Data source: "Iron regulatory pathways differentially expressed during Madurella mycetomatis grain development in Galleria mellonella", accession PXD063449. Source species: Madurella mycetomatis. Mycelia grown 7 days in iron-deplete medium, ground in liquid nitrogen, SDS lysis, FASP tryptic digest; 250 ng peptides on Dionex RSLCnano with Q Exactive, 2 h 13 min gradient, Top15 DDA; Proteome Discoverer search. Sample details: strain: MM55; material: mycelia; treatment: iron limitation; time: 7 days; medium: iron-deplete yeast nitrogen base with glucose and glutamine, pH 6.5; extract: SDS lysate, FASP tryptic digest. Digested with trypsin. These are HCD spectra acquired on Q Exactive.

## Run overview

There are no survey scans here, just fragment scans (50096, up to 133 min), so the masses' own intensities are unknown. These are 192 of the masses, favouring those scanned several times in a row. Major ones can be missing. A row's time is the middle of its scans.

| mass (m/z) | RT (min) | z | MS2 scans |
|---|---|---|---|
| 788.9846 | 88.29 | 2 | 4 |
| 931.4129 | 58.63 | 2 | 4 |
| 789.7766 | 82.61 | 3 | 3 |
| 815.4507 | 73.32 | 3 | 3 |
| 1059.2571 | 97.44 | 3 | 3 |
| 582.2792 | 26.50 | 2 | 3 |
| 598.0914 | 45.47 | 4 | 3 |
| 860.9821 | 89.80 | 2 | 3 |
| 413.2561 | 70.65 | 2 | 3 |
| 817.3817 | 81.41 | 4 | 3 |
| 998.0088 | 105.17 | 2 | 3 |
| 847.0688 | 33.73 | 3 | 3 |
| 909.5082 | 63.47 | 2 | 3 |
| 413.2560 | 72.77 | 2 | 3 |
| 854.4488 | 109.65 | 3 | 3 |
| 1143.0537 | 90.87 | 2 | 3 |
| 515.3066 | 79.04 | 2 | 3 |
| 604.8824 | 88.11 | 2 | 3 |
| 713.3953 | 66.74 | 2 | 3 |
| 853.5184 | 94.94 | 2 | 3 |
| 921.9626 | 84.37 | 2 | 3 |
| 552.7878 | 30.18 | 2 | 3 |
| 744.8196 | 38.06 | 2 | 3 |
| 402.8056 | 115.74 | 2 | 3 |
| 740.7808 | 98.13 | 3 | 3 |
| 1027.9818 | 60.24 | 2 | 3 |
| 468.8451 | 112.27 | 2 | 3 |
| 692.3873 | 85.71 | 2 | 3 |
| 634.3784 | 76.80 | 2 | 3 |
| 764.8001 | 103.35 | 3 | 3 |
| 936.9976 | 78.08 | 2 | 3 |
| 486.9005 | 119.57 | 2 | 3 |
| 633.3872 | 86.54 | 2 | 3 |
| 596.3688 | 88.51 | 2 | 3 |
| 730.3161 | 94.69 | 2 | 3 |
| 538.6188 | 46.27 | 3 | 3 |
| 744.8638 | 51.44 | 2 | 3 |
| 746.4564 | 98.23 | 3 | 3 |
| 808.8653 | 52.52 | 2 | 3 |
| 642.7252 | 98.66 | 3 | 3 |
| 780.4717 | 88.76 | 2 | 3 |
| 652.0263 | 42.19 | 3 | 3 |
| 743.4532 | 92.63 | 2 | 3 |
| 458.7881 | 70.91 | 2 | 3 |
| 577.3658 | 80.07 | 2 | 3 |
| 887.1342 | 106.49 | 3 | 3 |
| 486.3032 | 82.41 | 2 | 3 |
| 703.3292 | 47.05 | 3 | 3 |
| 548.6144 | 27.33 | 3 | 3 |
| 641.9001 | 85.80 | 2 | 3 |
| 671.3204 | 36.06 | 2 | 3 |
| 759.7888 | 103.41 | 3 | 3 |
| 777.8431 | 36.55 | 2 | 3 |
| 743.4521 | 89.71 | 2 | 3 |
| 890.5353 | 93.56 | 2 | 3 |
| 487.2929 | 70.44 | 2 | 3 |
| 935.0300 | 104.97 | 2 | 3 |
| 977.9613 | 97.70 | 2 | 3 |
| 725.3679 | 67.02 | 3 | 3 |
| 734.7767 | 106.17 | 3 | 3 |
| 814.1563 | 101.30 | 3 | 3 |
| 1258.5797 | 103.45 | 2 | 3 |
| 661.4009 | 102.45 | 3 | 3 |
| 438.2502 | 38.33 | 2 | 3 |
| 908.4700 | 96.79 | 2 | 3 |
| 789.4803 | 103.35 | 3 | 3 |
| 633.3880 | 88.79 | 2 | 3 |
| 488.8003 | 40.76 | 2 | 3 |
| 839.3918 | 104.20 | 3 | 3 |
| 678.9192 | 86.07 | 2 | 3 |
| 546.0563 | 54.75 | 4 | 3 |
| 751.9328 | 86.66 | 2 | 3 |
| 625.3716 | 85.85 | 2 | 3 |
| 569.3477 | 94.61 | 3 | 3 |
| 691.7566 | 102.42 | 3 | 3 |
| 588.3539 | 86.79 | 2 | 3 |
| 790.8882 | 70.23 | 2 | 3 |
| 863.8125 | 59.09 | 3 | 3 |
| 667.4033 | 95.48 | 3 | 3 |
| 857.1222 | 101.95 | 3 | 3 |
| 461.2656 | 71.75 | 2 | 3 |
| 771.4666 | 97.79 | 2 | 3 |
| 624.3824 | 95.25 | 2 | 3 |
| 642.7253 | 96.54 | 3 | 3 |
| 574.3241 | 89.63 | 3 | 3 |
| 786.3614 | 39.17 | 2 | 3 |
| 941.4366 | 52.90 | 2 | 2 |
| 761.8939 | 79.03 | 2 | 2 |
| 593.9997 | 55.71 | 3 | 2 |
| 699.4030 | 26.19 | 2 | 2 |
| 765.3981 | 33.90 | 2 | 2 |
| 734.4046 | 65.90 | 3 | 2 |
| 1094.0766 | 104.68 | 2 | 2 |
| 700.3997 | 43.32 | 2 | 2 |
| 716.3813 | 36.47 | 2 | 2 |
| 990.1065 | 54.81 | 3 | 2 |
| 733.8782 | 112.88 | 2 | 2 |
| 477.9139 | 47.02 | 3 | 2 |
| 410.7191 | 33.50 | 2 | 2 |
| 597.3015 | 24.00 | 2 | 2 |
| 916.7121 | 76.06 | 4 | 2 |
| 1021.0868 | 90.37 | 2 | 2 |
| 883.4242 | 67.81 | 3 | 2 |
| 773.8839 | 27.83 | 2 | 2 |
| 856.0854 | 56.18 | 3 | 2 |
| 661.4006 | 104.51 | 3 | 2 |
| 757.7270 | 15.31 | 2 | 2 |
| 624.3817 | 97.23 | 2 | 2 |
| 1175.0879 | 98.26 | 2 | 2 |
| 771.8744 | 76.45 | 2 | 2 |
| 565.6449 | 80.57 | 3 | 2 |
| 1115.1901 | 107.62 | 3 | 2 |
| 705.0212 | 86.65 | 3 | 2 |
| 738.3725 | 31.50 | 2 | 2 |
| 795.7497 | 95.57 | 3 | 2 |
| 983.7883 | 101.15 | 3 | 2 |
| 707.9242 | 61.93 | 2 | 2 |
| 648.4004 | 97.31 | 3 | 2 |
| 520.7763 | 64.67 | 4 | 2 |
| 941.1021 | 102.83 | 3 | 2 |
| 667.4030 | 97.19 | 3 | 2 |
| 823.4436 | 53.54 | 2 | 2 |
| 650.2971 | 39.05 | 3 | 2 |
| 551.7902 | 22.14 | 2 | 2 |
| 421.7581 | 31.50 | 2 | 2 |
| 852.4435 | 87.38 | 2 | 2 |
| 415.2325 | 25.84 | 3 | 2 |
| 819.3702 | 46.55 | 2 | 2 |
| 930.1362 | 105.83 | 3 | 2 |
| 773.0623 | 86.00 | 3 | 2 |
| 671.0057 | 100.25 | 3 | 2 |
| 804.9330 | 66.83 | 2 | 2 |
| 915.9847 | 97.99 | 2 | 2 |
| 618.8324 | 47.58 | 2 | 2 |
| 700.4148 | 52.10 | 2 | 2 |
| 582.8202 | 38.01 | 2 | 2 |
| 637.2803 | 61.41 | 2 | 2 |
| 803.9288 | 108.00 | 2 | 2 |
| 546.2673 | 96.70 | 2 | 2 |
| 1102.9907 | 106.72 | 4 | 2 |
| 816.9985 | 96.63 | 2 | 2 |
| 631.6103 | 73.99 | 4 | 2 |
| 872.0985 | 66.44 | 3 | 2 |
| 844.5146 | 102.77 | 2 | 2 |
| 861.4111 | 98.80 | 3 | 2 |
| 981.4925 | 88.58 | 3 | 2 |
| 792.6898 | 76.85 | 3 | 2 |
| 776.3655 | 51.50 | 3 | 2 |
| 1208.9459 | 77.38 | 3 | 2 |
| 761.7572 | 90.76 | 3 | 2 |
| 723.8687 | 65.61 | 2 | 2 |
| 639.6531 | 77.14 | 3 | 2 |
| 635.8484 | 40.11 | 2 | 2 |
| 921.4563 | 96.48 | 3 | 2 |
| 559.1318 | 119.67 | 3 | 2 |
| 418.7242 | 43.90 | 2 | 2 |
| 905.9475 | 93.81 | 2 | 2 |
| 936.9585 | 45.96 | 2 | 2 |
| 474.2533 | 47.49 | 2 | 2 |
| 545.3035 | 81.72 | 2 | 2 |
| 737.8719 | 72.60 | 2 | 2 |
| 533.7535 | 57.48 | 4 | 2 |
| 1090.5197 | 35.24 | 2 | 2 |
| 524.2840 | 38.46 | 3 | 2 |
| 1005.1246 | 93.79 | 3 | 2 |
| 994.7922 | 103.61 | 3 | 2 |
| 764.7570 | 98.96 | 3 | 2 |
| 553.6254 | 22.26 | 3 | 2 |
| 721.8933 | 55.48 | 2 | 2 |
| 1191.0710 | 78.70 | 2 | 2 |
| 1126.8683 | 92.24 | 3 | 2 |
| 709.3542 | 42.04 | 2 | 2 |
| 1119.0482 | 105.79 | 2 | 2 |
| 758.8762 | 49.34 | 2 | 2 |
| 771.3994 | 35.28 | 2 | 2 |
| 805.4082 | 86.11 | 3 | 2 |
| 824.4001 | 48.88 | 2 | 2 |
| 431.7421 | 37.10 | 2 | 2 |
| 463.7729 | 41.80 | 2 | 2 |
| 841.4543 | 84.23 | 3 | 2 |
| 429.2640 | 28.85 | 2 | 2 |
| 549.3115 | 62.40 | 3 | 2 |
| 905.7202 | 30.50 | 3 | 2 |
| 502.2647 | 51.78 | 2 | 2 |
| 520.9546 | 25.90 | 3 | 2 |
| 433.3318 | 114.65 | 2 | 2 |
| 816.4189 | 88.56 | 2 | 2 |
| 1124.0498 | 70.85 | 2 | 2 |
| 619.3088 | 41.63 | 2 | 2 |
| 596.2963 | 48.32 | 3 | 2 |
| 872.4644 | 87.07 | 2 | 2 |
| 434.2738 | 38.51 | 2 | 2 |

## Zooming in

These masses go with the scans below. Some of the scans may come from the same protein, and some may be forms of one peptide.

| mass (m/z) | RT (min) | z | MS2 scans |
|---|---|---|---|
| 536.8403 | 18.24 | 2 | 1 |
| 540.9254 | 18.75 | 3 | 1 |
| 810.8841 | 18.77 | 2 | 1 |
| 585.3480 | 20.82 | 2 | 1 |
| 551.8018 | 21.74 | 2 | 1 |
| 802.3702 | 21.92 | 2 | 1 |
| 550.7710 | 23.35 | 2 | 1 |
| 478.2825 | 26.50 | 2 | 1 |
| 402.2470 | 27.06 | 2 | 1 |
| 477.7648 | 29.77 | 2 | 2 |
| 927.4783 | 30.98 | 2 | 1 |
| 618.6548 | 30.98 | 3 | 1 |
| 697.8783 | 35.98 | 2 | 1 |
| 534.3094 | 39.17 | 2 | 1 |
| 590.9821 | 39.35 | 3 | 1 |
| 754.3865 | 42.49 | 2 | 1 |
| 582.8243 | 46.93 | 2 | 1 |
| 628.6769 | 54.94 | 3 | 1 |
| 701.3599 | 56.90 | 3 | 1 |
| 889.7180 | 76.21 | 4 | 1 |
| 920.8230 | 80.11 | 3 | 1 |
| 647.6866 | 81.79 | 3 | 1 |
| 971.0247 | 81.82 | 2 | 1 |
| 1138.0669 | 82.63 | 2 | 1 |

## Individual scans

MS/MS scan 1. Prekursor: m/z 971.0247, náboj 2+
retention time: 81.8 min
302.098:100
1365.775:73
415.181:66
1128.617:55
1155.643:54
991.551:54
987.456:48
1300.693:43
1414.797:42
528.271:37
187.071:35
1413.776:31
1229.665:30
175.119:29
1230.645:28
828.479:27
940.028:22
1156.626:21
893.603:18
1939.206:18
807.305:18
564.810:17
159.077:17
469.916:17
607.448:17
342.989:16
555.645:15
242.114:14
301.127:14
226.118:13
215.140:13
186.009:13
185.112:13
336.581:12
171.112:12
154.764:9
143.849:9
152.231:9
Fragment ions:
302.098: b3
415.181: b4
1128.617: y9
991.551: y8
1300.693: y11
528.271: b5
187.071: b2
1413.776: y12
1229.665: y10
175.119: y1
828.479: y7
564.810: y9++
159.077: a2
301.127: int(HY)
Match: DADLLLATHYANELLLR
Conf.: high, 99%
Protein: Curved DNA-binding protein (MMYC01_202452, A0A175WAI3)

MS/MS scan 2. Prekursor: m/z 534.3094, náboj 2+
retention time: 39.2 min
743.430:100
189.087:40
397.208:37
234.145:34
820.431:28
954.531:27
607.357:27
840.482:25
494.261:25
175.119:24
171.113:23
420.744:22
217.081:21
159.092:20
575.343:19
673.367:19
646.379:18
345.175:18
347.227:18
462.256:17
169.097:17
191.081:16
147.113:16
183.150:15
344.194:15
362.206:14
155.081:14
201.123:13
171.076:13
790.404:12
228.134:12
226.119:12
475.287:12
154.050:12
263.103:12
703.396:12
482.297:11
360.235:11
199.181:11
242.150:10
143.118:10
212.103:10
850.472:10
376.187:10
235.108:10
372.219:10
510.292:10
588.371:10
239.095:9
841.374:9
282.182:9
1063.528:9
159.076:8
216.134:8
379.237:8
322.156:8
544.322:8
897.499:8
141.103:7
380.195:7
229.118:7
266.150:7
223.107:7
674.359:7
Fragment ions:
743.430: y7
397.208: int(PALD)
234.145: y2
954.531: y10
840.482: y8
494.261: int(PPALD)
171.113: b2
420.744: y8++
575.343: y5
646.379: y6
347.227: y3
462.256: y4
147.113: y1
228.134: b3
143.118: a2
212.103: int(GGP)
372.219: y7++
510.292: int(PALDL)
282.182: int(PAL)
216.134: y2-H2O
379.237: int(PPAL)
897.499: y9
266.150: int(PPA)
Match: LGGPPALDLSK
Conf.: high, 99%
Protein: Curved DNA-binding protein (MMYC01_202452, A0A175WAI3)

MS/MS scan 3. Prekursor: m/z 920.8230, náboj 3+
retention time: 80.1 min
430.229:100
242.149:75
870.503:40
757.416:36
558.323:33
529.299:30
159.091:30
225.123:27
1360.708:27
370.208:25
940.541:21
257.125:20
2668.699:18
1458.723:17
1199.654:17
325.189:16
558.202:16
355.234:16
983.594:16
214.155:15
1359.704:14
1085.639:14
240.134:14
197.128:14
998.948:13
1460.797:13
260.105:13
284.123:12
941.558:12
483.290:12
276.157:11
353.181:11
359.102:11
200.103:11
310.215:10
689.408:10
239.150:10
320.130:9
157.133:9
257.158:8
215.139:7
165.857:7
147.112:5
Fragment ions:
430.229: y4
242.149: b2
870.503: y8
757.416: y7
558.323: y5
225.123: b2-NH3
1360.708: y12 iso1
370.208: y7-H2O++
257.125: int(GAQ)
1199.654: y11
355.234: b3
983.594: y9
214.155: a2
1359.704: y12
197.128: int(TI-H2O)
260.105: int(VC(+57.02))
284.123: int(PGE)
483.290: b5
276.157: y2
200.103: int(AQ)
257.158: int(QK)
215.139: int(TI)
147.112: y1
Match: IQLGAQIDGFGSIVC(+57.02)DTILAQKPGEK via the M+2 peak
Conf.: fairly high, 90%
Protein: Curved DNA-binding protein (MMYC01_202452, A0A175WAI3)

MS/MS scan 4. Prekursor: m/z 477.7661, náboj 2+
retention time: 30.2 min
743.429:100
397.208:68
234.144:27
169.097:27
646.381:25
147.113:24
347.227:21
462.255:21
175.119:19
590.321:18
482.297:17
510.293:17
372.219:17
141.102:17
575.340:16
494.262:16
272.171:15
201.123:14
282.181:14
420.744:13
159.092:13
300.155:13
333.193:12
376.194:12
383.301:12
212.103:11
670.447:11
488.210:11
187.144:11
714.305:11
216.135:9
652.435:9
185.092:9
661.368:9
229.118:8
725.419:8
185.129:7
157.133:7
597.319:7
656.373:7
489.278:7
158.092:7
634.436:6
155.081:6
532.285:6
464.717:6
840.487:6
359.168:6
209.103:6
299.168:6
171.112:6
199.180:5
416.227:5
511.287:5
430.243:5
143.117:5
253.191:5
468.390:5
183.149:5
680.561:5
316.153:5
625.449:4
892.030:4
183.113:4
Relative to scan 2, the neutral mass is about 113.09 Da lighter. Recurring here: scan 2's y3, y4, y5, y6, y7, y7++, y8 and y8++.
Fragment ions:
743.429: y7
397.208: int(PALD)
234.144: y2
646.381: y6
147.113: y1
347.227: y3
462.255: y4
510.293: int(PALDL)
372.219: y7++
575.340: y5
494.262: int(PPALD)
282.181: int(PAL)
420.744: y8++
300.155: int(ALD)
212.103: b3
216.135: y2-H2O
725.419: y7-H2O
840.487: y8
316.153: int(DLS)
Match: GGPPALDLSK
Conf.: high, 99%
Protein: Curved DNA-binding protein (MMYC01_202452, A0A175WAI3)

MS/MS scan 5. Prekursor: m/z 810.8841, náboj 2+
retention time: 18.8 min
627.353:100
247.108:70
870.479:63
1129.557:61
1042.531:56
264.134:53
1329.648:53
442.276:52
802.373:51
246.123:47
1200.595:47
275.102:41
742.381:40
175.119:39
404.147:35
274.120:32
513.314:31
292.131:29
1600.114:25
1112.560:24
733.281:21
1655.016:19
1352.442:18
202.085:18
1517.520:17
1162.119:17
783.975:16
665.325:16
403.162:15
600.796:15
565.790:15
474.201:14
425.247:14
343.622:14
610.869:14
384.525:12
Fragment ions:
627.353: y6
870.479: y8
1129.557: y11
1042.531: y10
264.134: a2
1329.648: y13
442.276: y4
802.373: precursor-NH3++
1200.595: y12
275.102: b2-NH3
742.381: y7
175.119: y1
404.147: b3-NH3
274.120: b2-H2O
513.314: y5
292.131: b2
733.281: b7-H2O
665.325: y13++
403.162: b3-H2O
600.796: y12++
474.201: b4-H2O
425.247: y4-NH3
Match: QYEASGDKDNAPVAR
Conf.: high, 99%
Protein: Curved DNA-binding protein (MMYC01_202452, A0A175WAI3)

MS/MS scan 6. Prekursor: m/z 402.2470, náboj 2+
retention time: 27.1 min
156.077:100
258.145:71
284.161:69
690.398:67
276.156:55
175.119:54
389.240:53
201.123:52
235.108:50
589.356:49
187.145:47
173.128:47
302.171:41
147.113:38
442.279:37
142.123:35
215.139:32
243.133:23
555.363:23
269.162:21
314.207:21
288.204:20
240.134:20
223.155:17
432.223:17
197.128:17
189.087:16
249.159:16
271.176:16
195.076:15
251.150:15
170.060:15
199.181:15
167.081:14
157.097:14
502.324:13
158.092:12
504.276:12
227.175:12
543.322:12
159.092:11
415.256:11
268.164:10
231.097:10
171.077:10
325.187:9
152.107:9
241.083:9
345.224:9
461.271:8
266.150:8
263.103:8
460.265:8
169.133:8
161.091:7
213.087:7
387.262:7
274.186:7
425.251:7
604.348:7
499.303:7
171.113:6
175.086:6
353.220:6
Fragment ions:
258.145: y2-H2O
284.161: b3-H2O
690.398: y6
276.156: y2
389.240: y3
589.356: y5
187.145: a2
302.171: b3
147.113: y1
215.139: b2
314.207: int(SLL)
197.128: b2-H2O
502.324: y4
415.256: b4
387.262: a4
Match: ITSLLEK
Conf.: high, 99%
Protein: Curved DNA-binding protein (MMYC01_202452, A0A175WAI3)

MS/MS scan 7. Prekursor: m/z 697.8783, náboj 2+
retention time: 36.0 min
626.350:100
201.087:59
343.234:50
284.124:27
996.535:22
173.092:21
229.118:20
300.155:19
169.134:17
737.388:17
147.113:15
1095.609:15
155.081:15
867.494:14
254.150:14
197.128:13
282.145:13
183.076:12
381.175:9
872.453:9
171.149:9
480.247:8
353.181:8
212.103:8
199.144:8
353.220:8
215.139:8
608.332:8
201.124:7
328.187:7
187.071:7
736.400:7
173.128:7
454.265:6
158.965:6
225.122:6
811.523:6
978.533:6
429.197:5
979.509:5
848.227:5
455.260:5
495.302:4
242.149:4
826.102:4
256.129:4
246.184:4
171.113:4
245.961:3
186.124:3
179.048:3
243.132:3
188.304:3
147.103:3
Fragment ions:
626.350: y6
201.087: b2
343.234: y3
284.124: int(PGE)
996.535: y9
173.092: a2
229.118: int(VE)
300.155: b3
169.134: int(PV-CO)
737.388: y7-NH3
147.113: y1
1095.609: y10
155.081: int(PG)
867.494: y8
197.128: int(PV)
282.145: b3-H2O
183.076: b2-H2O
381.175: int(PGEP)
171.149: int(VV-CO)
480.247: int(PGEPV)
199.144: int(VV)
215.139: int(EL-CO)
201.124: int(VE-CO)
328.187: int(VVE)
187.071: int(GE)
736.400: y7-H2O
454.265: y4-H2O
225.122: int(EL-H2O)
978.533: y9-H2O
979.509: y9-NH3
242.149: int(LQ)
246.184: y2
171.113: int(AV)
243.132: int(EL)
Match: EAVVELQPGEPVK
Conf.: high, 99%
Protein: Curved DNA-binding protein (MMYC01_202452, A0A175WAI3)

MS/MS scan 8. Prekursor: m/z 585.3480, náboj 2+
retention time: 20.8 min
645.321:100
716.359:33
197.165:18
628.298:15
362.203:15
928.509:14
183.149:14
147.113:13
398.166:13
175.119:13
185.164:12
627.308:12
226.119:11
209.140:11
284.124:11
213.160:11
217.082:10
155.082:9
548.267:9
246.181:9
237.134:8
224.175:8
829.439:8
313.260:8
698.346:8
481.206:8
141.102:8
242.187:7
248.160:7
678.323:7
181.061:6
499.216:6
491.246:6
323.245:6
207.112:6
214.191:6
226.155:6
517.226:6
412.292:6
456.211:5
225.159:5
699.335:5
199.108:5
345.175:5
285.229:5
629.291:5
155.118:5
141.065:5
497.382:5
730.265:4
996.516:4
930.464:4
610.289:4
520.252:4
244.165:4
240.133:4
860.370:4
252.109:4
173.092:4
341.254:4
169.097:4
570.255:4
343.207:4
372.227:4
Fragment ions:
645.321: y6
716.359: y7
628.298: y6-NH3
362.203: y3
928.509: y9
147.113: y1
398.166: int(PGEN)
185.164: int(IV-CO)
627.308: y6-H2O
226.119: int(APG)
284.124: int(PGE)
213.160: int(IV)
155.082: int(PG)
548.267: y5
224.175: b2-H2O
829.439: y8
313.260: a3
698.346: y7-H2O
141.102: int(AP-CO)
242.187: b2
248.160: y2
499.216: int(PGENT)
491.246: y4
323.245: b3-H2O
214.191: a2
225.159: b2-NH3
699.335: y7-NH3
345.175: y3-NH3
341.254: b3
169.097: int(AP)
Match: KIVIAPGENTK
Conf.: high, 99%
Protein: Curved DNA-binding protein (MMYC01_202452, A0A175WAI3)

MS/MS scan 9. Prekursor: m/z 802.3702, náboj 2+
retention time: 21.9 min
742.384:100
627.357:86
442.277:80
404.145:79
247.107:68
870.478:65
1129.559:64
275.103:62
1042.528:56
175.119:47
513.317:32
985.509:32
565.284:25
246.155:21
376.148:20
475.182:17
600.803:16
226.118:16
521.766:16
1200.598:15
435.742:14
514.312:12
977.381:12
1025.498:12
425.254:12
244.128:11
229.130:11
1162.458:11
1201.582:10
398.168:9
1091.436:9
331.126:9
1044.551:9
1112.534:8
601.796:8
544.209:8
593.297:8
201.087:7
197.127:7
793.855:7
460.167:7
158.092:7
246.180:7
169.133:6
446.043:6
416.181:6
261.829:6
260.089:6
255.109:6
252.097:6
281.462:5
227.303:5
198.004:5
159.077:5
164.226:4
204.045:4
Compared with scan 5, the neutral mass is about 17.03 Da lighter. Shared peaks include that scan's y5, y6, y7, y8, y10, y11, y12 and y12++. Moved by the same mass: scan 5's b2 to 275.103.
Fragment ions:
742.384: y7
627.357: y6
442.277: y4
404.145: b3
247.107: a2
870.478: y8
1129.559: y11
275.103: b2
1042.528: y10
175.119: y1
513.317: y5
985.509: y9
565.284: y11++
246.155: y2
376.148: a3
475.182: b4
600.803: y12++
521.766: y10++
1200.598: y12
435.742: y8++
977.381: b9
1025.498: y10-NH3
425.254: y4-NH3
244.128: int(DK)
229.130: y2-NH3
1162.458: b11
398.168: int(DNAP)
1091.436: b10
331.126: int(ASGD)
1112.534: y11-NH3
544.209: b5-H2O
201.087: int(EA)
197.127: int(PV)
793.855: precursor-NH3++
158.092: y1-NH3
169.133: int(PV-CO)
416.181: int(GDKD)
260.089: int(SGD)
159.077: int(AS)
Match: (-17.03)-QYEASGDKDNAPVAR
Conf.: high, 99%
Protein: Curved DNA-binding protein (MMYC01_202452, A0A175WAI3)

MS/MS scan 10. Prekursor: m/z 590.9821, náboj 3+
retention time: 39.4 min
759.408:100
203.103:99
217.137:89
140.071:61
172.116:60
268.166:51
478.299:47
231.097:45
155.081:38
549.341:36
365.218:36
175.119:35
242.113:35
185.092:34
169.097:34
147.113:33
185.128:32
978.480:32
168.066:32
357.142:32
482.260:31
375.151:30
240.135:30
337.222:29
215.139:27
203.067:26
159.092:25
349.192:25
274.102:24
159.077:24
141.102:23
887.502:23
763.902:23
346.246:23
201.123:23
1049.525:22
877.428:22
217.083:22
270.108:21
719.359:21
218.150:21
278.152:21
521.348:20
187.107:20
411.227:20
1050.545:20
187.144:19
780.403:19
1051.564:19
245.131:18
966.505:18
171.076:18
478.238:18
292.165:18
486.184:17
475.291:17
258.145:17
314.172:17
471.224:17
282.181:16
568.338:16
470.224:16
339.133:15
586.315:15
Fragment ions:
217.137: a2
147.113: y1
978.480: y9
763.902: y15++
346.246: y3
201.123: y2-NH3
1049.525: y10
877.428: y8
719.359: y6
218.150: y2
245.131: b2
475.291: y4
586.315: y5-H2O
Match: MLPPGLLATGTDEEKAK
Conf.: high, 99%
Protein: Curved DNA-binding protein (MMYC01_202452, A0A175WAI3)

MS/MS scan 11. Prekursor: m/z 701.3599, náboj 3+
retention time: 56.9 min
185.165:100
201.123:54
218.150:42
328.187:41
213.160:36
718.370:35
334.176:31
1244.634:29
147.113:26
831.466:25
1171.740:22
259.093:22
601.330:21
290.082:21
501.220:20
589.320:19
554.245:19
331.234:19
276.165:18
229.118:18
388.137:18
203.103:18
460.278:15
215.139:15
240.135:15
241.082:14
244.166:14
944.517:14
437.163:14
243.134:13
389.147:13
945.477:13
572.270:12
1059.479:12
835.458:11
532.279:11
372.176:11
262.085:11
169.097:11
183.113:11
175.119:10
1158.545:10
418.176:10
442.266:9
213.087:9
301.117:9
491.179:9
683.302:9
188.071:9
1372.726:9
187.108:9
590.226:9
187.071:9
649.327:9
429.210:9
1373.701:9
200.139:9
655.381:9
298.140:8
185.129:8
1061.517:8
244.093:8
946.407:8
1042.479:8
Fragment ions:
185.165: a2
201.123: y2-NH3
218.150: y2
328.187: b3
213.160: b2
1244.634: y11
147.113: y1
259.093: int(EE)
290.082: int(C(+57.02)E)
501.220: int(IEEE)
589.320: y5
331.234: y3
229.118: int(DI)
388.137: int(EEE)
460.278: y4
215.139: int(IE-CO)
241.082: int(EE-H2O)
243.134: int(IE)
389.147: int(DIC(+57.02))
372.176: int(IEE)
262.085: int(C(+57.02)E-CO)
1158.545: b10
418.176: int(C(+57.02)EK)
442.266: y4-H2O
301.117: int(GDQ)
1372.726: y12
429.210: int(KGDQ)
200.139: y2-H2O
185.129: int(IA)
244.093: int(DQ)
Match: IVDIC(+57.02)EKGDQLIEEEIAK
Conf.: high, 99%
Protein: Curved DNA-binding protein (MMYC01_202452, A0A175WAI3)

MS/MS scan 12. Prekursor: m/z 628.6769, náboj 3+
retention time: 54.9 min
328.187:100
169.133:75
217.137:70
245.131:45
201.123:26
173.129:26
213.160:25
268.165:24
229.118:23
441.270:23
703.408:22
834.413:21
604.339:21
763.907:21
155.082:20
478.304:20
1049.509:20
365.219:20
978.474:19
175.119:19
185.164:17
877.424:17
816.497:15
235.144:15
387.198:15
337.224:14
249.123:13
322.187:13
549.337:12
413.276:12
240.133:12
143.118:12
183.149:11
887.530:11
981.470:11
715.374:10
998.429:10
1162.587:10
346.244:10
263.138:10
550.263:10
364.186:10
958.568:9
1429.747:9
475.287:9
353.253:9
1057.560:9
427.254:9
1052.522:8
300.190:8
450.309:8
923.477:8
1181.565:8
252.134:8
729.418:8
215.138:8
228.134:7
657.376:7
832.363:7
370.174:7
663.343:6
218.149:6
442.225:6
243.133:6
Relative to scan 10, this peptide measures about 113.08 Da heavier. Recurring here: scan 10's y2, y3, y4, y8, y9, y10 and y15++.
Fragment ions:
217.137: a2
245.131: b2
201.123: y2-NH3
268.165: int(PGL)
763.907: y15++
478.304: int(PPGLL)
1049.509: y10
365.219: int(LPPG)
978.474: y9
877.424: y8
549.337: int(PPGLLA)
715.374: y14++
1162.587: y11
346.244: y3
1429.747: y14
475.287: y4
252.134: int(PPG)
218.149: y2
Match: LMLPPGLLATGTDEEKAK
Conf.: high, 99%
Protein: Curved DNA-binding protein (MMYC01_202452, A0A175WAI3)

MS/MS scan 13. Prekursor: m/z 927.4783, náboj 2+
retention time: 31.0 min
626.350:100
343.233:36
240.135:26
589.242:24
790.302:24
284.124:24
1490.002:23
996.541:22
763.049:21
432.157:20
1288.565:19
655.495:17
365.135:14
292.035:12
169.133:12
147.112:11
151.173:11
Compared with scan 7, this peptide measures about 459.20 Da heavier. Shared peaks include scan 7's y1, y3, y6 and y9.
Fragment ions:
626.350: y6
343.233: y3
589.242: b5
284.124: int(PGE)
996.541: y9
147.112: y1
Match: SDEKEAVVELQPGEPVK
Conf.: fairly high, 90%
Protein: Curved DNA-binding protein (MMYC01_202452, A0A175WAI3)

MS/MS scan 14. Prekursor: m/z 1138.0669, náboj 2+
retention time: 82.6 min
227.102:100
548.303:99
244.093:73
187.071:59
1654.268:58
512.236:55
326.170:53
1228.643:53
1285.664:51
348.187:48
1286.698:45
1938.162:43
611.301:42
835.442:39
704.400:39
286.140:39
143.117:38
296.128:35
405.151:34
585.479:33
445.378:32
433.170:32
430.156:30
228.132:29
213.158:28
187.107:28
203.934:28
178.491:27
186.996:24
Fragment ions:
548.303: y6
244.093: b3
187.071: b2
512.236: int(PEVGE)
326.170: int(PEV)
348.187: y4
611.301: int(PEVGEV)
835.442: y9
704.400: y8
286.140: int(EVG)
187.107: y2-NH3
Match: GEGIPEVGEVWGVEMGVSLGSGK via the M+2 peak
Conf.: fairly high, 90%
Protein: Curved DNA-binding protein (MMYC01_202452, A0A175WAI3)

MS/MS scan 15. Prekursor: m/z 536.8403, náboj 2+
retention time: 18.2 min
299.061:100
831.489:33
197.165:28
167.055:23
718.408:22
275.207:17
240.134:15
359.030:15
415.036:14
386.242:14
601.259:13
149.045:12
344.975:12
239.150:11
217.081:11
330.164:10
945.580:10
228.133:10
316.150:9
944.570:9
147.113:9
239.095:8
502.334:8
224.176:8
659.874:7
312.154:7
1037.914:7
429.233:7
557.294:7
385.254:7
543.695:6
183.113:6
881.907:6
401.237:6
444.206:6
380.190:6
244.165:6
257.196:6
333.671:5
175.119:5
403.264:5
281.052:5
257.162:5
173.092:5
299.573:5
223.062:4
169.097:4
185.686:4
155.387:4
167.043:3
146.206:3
Fragment ions:
831.489: y7
718.408: y6
275.207: y2
386.242: y3-NH3
330.164: int(LSE)
945.580: y8 iso1
316.150: int(SEV)
944.570: y8
147.113: y1
502.334: y4
224.176: b2-H2O
312.154: int(LSE-H2O)
429.233: int(LSEV)
385.254: y3-H2O
444.206: int(SEVQ)
257.196: y2-H2O
403.264: y3
Match: KILSEVQKK
Conf.: high, 99%
Protein: Curved DNA-binding protein (MMYC01_202452, A0A175WAI3)

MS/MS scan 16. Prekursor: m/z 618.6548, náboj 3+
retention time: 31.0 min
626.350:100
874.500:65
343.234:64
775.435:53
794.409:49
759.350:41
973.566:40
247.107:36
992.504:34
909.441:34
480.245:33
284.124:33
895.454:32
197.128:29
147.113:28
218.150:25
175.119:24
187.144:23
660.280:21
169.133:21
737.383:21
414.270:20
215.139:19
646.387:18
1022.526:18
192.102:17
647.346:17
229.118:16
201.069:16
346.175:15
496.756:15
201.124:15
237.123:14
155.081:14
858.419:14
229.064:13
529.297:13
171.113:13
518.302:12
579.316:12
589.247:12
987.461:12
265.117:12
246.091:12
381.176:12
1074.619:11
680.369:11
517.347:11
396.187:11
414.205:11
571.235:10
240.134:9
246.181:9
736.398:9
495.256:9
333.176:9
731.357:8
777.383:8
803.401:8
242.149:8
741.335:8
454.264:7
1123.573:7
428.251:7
Same neutral mass as scan 13, in a different charge state and at about the same time. Recurring here: scan 13's b5, y1, y3 and y6.
Fragment ions:
626.350: y6
343.234: y3
759.350: b7
480.245: int(PGEPV)
284.124: int(PGE)
147.113: y1
660.280: b6
737.383: y7-NH3
858.419: b8
529.297: y5
589.247: b5
987.461: b9
381.176: int(PGEP)
571.235: b5-H2O
246.181: y2
736.398: y7-H2O
731.357: a7
741.335: b7-H2O
454.264: y4-H2O
428.251: int(KEAV)
Match: SDEKEAVVELQPGEPVK
Conf.: high, 99%
Protein: Curved DNA-binding protein (MMYC01_202452, A0A175WAI3)
Likely co-fragmented peptide: LTLDFETNKR, charge 2, m/z 618.83; its peaks: y1 175.119, b2 215.139, y4 518.302, y5 647.346, y6 794.409, y7 909.441, y8 1022.526, y9 1123.573

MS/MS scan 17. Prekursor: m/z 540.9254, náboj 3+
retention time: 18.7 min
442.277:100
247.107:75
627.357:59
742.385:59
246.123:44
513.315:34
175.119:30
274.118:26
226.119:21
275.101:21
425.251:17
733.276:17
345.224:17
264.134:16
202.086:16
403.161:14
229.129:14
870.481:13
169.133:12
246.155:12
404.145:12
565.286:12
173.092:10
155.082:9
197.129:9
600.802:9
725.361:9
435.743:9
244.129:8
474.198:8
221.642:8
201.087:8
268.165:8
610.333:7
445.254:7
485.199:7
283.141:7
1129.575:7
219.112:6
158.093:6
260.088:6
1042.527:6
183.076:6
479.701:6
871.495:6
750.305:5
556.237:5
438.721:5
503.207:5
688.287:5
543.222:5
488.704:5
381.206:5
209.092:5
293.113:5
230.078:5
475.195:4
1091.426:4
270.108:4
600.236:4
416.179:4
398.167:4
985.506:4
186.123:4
Same neutral mass as scan 5, at another charge and at about the same time. Recurring here: scan 5's y1, y4, y5, y6, y7, y8, y10 and y12++.
Fragment ions:
442.277: y4
627.357: y6
742.385: y7
513.315: y5
175.119: y1
274.118: b2-H2O
275.101: b2-NH3
425.251: y4-NH3
733.276: b7-H2O
345.224: y3
264.134: a2
403.161: b3-H2O
229.129: y2-NH3
870.481: y8
169.133: int(PV-CO)
246.155: y2
404.145: b3-NH3
565.286: y11++
173.092: int(EA-CO)
197.129: int(PV)
600.802: y12++
725.361: y7-NH3
435.743: y8++
244.129: int(DK)
474.198: b4-H2O
221.642: y4++
201.087: int(EA)
268.165: int(APV)
610.333: y6-NH3
283.141: int(NAP)
158.093: y1-NH3
260.088: int(SGD)
1042.527: y10
183.076: int(EA-H2O)
488.704: b9-H2O++
293.113: int(YE)
230.078: int(DN)
1091.426: b10-NH3
416.179: int(GDKD)
398.167: int(DNAP)
985.506: y9
Match: QYEASGDKDNAPVAR
Conf.: high, 99%
Protein: Curved DNA-binding protein (MMYC01_202452, A0A175WAI3)

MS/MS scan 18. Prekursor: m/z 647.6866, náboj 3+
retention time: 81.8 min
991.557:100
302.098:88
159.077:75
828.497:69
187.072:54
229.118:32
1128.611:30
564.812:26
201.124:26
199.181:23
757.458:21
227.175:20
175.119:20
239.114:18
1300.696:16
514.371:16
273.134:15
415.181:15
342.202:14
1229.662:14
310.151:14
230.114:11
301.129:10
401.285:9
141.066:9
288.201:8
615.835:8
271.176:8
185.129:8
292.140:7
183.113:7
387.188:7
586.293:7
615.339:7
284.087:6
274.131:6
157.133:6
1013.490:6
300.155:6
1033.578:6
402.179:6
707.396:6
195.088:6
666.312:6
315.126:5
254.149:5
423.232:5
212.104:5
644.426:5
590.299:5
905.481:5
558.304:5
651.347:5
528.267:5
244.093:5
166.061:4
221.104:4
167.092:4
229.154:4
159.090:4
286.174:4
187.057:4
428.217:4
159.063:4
Same neutral mass as scan 1, at another charge and at about the same time. Recurring here: that scan's b5, y1, y7, y8, y9, y9++, y10 and y11.
Fragment ions:
991.557: y8
302.098: b3
159.077: a2
828.497: y7
187.072: b2
229.118: int(DL)
1128.611: y9
564.812: y9++
201.124: int(DL-CO)
199.181: int(LL-CO)
757.458: y6
227.175: int(LL)
175.119: y1
239.114: int(TH)
1300.696: y11
514.371: y4
273.134: int(HY-CO)
415.181: b4
342.202: int(DLL)
1229.662: y10
310.151: int(ATH)
301.129: int(HY)
401.285: y3
288.201: y2
271.176: y2-NH3
185.129: int(LA)
292.140: int(ATH-H2O)
387.188: a4
615.339: y10++
284.087: b3-H2O
157.133: int(LA-CO)
300.155: int(ADL)
402.179: int(THY)
707.396: y12++
423.232: int(LATH)
528.267: b5
244.093: int(NE)
221.104: int(TH-H2O)
286.174: int(LAT)
428.217: int(ANEL)
Match: DADLLLATHYANELLLR
Conf.: high, 99%
Protein: Curved DNA-binding protein (MMYC01_202452, A0A175WAI3)

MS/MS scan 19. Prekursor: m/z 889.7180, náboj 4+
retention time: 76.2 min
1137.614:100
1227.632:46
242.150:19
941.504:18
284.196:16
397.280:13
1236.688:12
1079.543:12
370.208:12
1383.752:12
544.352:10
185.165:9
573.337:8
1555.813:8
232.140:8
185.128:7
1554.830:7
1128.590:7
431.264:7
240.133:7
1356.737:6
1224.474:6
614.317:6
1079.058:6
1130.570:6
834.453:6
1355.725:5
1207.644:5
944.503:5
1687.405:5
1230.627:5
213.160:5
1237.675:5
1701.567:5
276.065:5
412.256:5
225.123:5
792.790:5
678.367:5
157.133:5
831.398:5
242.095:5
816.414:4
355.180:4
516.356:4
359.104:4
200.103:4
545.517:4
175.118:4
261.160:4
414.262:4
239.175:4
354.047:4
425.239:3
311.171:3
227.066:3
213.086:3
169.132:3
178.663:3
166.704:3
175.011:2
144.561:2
Fragment ions:
1227.632: y11
242.150: b2
941.504: y17++
370.208: int(QLGA)
573.337: y5
232.140: y2
1554.830: y14
1128.590: y20++
1356.737: y12 iso1
614.317: y11++
1079.058: y19++
1130.570: y10
834.453: y15++
1355.725: y12
944.503: y8
412.256: b4
225.123: b2-NH3
678.367: y12++
816.414: y7
175.118: y1
Match: IQLGAQIDGFGSIVC(+57.02)DTILAQKPGEKQDVIEGR
Conf.: fairly high, 90%
Protein: Curved DNA-binding protein (MMYC01_202452, A0A175WAI3)

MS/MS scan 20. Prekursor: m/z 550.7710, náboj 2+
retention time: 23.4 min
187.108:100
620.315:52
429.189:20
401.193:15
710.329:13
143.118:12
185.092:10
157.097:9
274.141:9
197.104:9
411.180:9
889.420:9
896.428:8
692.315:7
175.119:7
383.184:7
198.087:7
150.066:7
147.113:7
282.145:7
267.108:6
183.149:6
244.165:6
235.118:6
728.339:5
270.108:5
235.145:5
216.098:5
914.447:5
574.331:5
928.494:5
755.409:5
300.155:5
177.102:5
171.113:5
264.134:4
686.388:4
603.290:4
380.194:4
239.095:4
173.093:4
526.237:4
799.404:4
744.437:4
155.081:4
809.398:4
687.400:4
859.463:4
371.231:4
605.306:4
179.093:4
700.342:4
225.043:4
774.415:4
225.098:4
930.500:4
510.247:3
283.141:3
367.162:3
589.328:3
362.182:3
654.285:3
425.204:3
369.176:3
Fragment ions:
187.108: y2
429.189: b4
401.193: a4
710.329: b7-H2O
274.141: y3
411.180: b4-H2O
896.428: b9-H2O
282.145: int(PTT-H2O)
728.339: b7
914.447: b9
300.155: int(PTT)
177.102: a2
264.134: a3
526.237: b5
809.398: b8-H2O
700.342: a7
Match: GFSHPTTVSPA
Conf.: high, 99%
Protein: Curved DNA-binding protein (MMYC01_202452, A0A175WAI3)

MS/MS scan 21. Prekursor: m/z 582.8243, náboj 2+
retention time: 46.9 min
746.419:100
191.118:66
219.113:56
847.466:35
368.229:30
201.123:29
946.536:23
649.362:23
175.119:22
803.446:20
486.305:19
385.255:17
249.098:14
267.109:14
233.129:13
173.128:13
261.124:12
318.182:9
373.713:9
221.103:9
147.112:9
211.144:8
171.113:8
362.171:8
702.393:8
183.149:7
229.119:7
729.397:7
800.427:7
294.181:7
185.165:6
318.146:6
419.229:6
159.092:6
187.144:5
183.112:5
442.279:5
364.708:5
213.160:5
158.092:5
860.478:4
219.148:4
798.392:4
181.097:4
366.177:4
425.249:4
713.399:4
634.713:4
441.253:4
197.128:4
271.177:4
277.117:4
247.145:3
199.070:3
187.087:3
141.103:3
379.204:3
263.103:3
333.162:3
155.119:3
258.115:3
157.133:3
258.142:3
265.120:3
Fragment ions:
746.419: y6
191.118: a2
219.113: b2
847.466: y7
368.229: y3-NH3
201.123: int(VT)
946.536: y8
649.362: y5
175.119: y1
486.305: y4
385.255: y3
233.129: int(PY-CO)
173.128: int(VT-CO)
261.124: int(PY)
318.182: b3
373.713: y6++
211.144: int(PL)
362.171: int(TPY)
183.149: int(PL-CO)
729.397: y6-NH3
419.229: b4
183.112: int(VT-H2O)
364.708: y6-H2O++
158.092: y1-NH3
219.148: int(FV-CO)
271.177: y2-NH3
247.145: int(FV)
265.120: int(YT)
Match: AFVTPYTPLR
Conf.: high, 99%
Protein: Curved DNA-binding protein (MMYC01_202452, A0A175WAI3)

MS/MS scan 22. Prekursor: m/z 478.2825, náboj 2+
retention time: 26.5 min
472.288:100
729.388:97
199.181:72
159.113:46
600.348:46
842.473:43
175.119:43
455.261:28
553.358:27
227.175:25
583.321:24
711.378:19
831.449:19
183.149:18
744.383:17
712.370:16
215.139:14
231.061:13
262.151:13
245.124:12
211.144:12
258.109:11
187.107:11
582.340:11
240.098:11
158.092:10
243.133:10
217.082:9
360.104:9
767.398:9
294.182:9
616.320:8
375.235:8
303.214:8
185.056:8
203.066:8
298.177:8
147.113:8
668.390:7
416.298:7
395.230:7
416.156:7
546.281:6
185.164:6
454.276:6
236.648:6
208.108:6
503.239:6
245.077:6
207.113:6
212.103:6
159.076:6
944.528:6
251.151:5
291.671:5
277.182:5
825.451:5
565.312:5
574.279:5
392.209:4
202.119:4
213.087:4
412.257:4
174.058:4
Fragment ions:
472.288: y4
729.388: y6
199.181: a2
600.348: y5
842.473: y7
175.119: y1
455.261: y4-NH3
227.175: b2
583.321: y5-NH3
711.378: y6-H2O
183.149: int(PL-CO)
215.139: int(LE-CO)
262.151: y2
245.124: y2-NH3
211.144: int(PL)
258.109: int(EQ)
582.340: y5-H2O
240.098: int(EQ-H2O)
158.092: y1-NH3
243.133: int(LE)
375.235: y3
298.177: int(PLS)
454.276: y4-H2O
236.648: y4++
291.671: y5-H2O++
825.451: y7-NH3
Match: ILEQPLSR
Conf.: high, 99%
Protein: Curved DNA-binding protein (MMYC01_202452, A0A175WAI3)

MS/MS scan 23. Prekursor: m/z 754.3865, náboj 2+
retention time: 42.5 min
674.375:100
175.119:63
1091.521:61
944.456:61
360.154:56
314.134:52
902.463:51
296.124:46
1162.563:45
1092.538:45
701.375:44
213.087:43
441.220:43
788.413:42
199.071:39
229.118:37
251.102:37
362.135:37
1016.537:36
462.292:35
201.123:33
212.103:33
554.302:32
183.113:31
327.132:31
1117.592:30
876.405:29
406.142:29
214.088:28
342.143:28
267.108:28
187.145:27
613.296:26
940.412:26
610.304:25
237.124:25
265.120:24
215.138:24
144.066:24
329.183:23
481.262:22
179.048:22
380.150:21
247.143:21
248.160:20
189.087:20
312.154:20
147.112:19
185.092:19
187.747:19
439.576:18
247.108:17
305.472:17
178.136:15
Fragment ions:
674.375: y6
314.134: int(PDT)
902.463: y8
296.124: int(PDT-H2O)
788.413: y7
229.118: b2
462.292: y4
201.123: a2
329.183: int(TLN)
248.160: y2
147.112: y1
Match: IDYTLNNPDTLTK
Conf.: high, 99%
Protein: Curved DNA-binding protein (MMYC01_202452, A0A175WAI3)

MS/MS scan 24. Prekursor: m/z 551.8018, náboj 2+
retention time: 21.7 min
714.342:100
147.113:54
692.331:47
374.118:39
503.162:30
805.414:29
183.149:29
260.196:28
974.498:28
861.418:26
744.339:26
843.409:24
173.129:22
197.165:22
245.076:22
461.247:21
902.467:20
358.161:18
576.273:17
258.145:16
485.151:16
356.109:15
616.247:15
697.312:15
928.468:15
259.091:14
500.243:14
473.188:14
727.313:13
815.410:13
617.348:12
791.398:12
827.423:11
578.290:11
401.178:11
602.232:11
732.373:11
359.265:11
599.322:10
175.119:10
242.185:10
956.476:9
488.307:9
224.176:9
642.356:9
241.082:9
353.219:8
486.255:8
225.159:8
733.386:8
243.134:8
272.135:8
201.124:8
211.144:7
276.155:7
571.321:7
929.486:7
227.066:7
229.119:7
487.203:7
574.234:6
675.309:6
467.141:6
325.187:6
Fragment ions:
147.113: y1
374.118: int(EDE)
503.162: int(EDEE)
260.196: y2
974.498: y8
861.418: y7
744.339: b6
843.409: b7
358.161: int(LED)
356.109: int(EDE-H2O)
473.188: int(DEEV)
727.313: b6-NH3
815.410: a7
617.348: y5
732.373: y6
359.265: y3
242.185: b2
488.307: y4
224.176: b2-H2O
353.219: b3-H2O
486.255: b4
225.159: b2-NH3
487.203: int(LEDE)
Match: KLEDEEVLK
Conf.: high, 99%
Protein: Curved DNA-binding protein (MMYC01_202452, A0A175WAI3)

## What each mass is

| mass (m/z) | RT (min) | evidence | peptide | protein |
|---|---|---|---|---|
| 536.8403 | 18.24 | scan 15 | KILSEVQKK | Curved DNA-binding protein (A0A175WAI3) |
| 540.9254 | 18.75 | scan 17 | QYEASGDKDNAPVAR | Curved DNA-binding protein (A0A175WAI3) |
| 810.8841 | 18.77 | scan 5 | QYEASGDKDNAPVAR | Curved DNA-binding protein (A0A175WAI3) |
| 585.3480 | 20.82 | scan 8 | KIVIAPGENTK | Curved DNA-binding protein (A0A175WAI3) |
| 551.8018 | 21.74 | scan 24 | KLEDEEVLK | Curved DNA-binding protein (A0A175WAI3) |
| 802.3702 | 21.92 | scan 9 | (-17.03)-QYEASGDKDNAPVAR | Curved DNA-binding protein (A0A175WAI3) |
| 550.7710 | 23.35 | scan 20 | GFSHPTTVSPA | Curved DNA-binding protein (A0A175WAI3) |
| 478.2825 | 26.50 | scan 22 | ILEQPLSR | Curved DNA-binding protein (A0A175WAI3) |
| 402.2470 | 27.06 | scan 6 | ITSLLEK | Curved DNA-binding protein (A0A175WAI3) |
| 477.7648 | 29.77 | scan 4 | GGPPALDLSK | Curved DNA-binding protein (A0A175WAI3) |
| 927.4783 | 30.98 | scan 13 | SDEKEAVVELQPGEPVK | Curved DNA-binding protein (A0A175WAI3) |
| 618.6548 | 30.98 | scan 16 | SDEKEAVVELQPGEPVK | Curved DNA-binding protein (A0A175WAI3) |
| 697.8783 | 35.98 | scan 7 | EAVVELQPGEPVK | Curved DNA-binding protein (A0A175WAI3) |
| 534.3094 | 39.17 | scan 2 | LGGPPALDLSK | Curved DNA-binding protein (A0A175WAI3) |
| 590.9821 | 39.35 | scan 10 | MLPPGLLATGTDEEKAK | Curved DNA-binding protein (A0A175WAI3) |
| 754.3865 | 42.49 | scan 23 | IDYTLNNPDTLTK | Curved DNA-binding protein (A0A175WAI3) |
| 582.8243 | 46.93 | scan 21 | AFVTPYTPLR | Curved DNA-binding protein (A0A175WAI3) |
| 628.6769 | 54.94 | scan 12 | LMLPPGLLATGTDEEKAK | Curved DNA-binding protein (A0A175WAI3) |
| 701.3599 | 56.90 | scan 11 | IVDIC(+57.02)EKGDQLIEEEIAK | Curved DNA-binding protein (A0A175WAI3) |
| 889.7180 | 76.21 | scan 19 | IQLGAQIDGFGSIVC(+57.02)DTILAQKPGEKQDVIEGR | Curved DNA-binding protein (A0A175WAI3) |
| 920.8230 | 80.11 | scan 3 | IQLGAQIDGFGSIVC(+57.02)DTILAQKPGEK via the M+2 peak | Curved DNA-binding protein (A0A175WAI3) |
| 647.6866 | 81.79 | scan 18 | DADLLLATHYANELLLR | Curved DNA-binding protein (A0A175WAI3) |
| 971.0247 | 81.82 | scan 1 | DADLLLATHYANELLLR | Curved DNA-binding protein (A0A175WAI3) |
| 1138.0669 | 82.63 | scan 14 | GEGIPEVGEVWGVEMGVSLGSGK via the M+2 peak | Curved DNA-binding protein (A0A175WAI3) |

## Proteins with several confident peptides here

- Scans 1, 2, 3, 4, 5, 6, 7, 8, 9, 10, 11, 12, 13, 14, 15, 16, 17, 18, 19, 20, 21, 22, 23 and 24: 20 peptides of Curved DNA-binding protein (MMYC01_202452, A0A175WAI3). These scans cover residues 8-20, 45-62, 72-177, 191-197, 225-258, 285-293, 325-339, 354-364 and 370-386 of its 421 residues.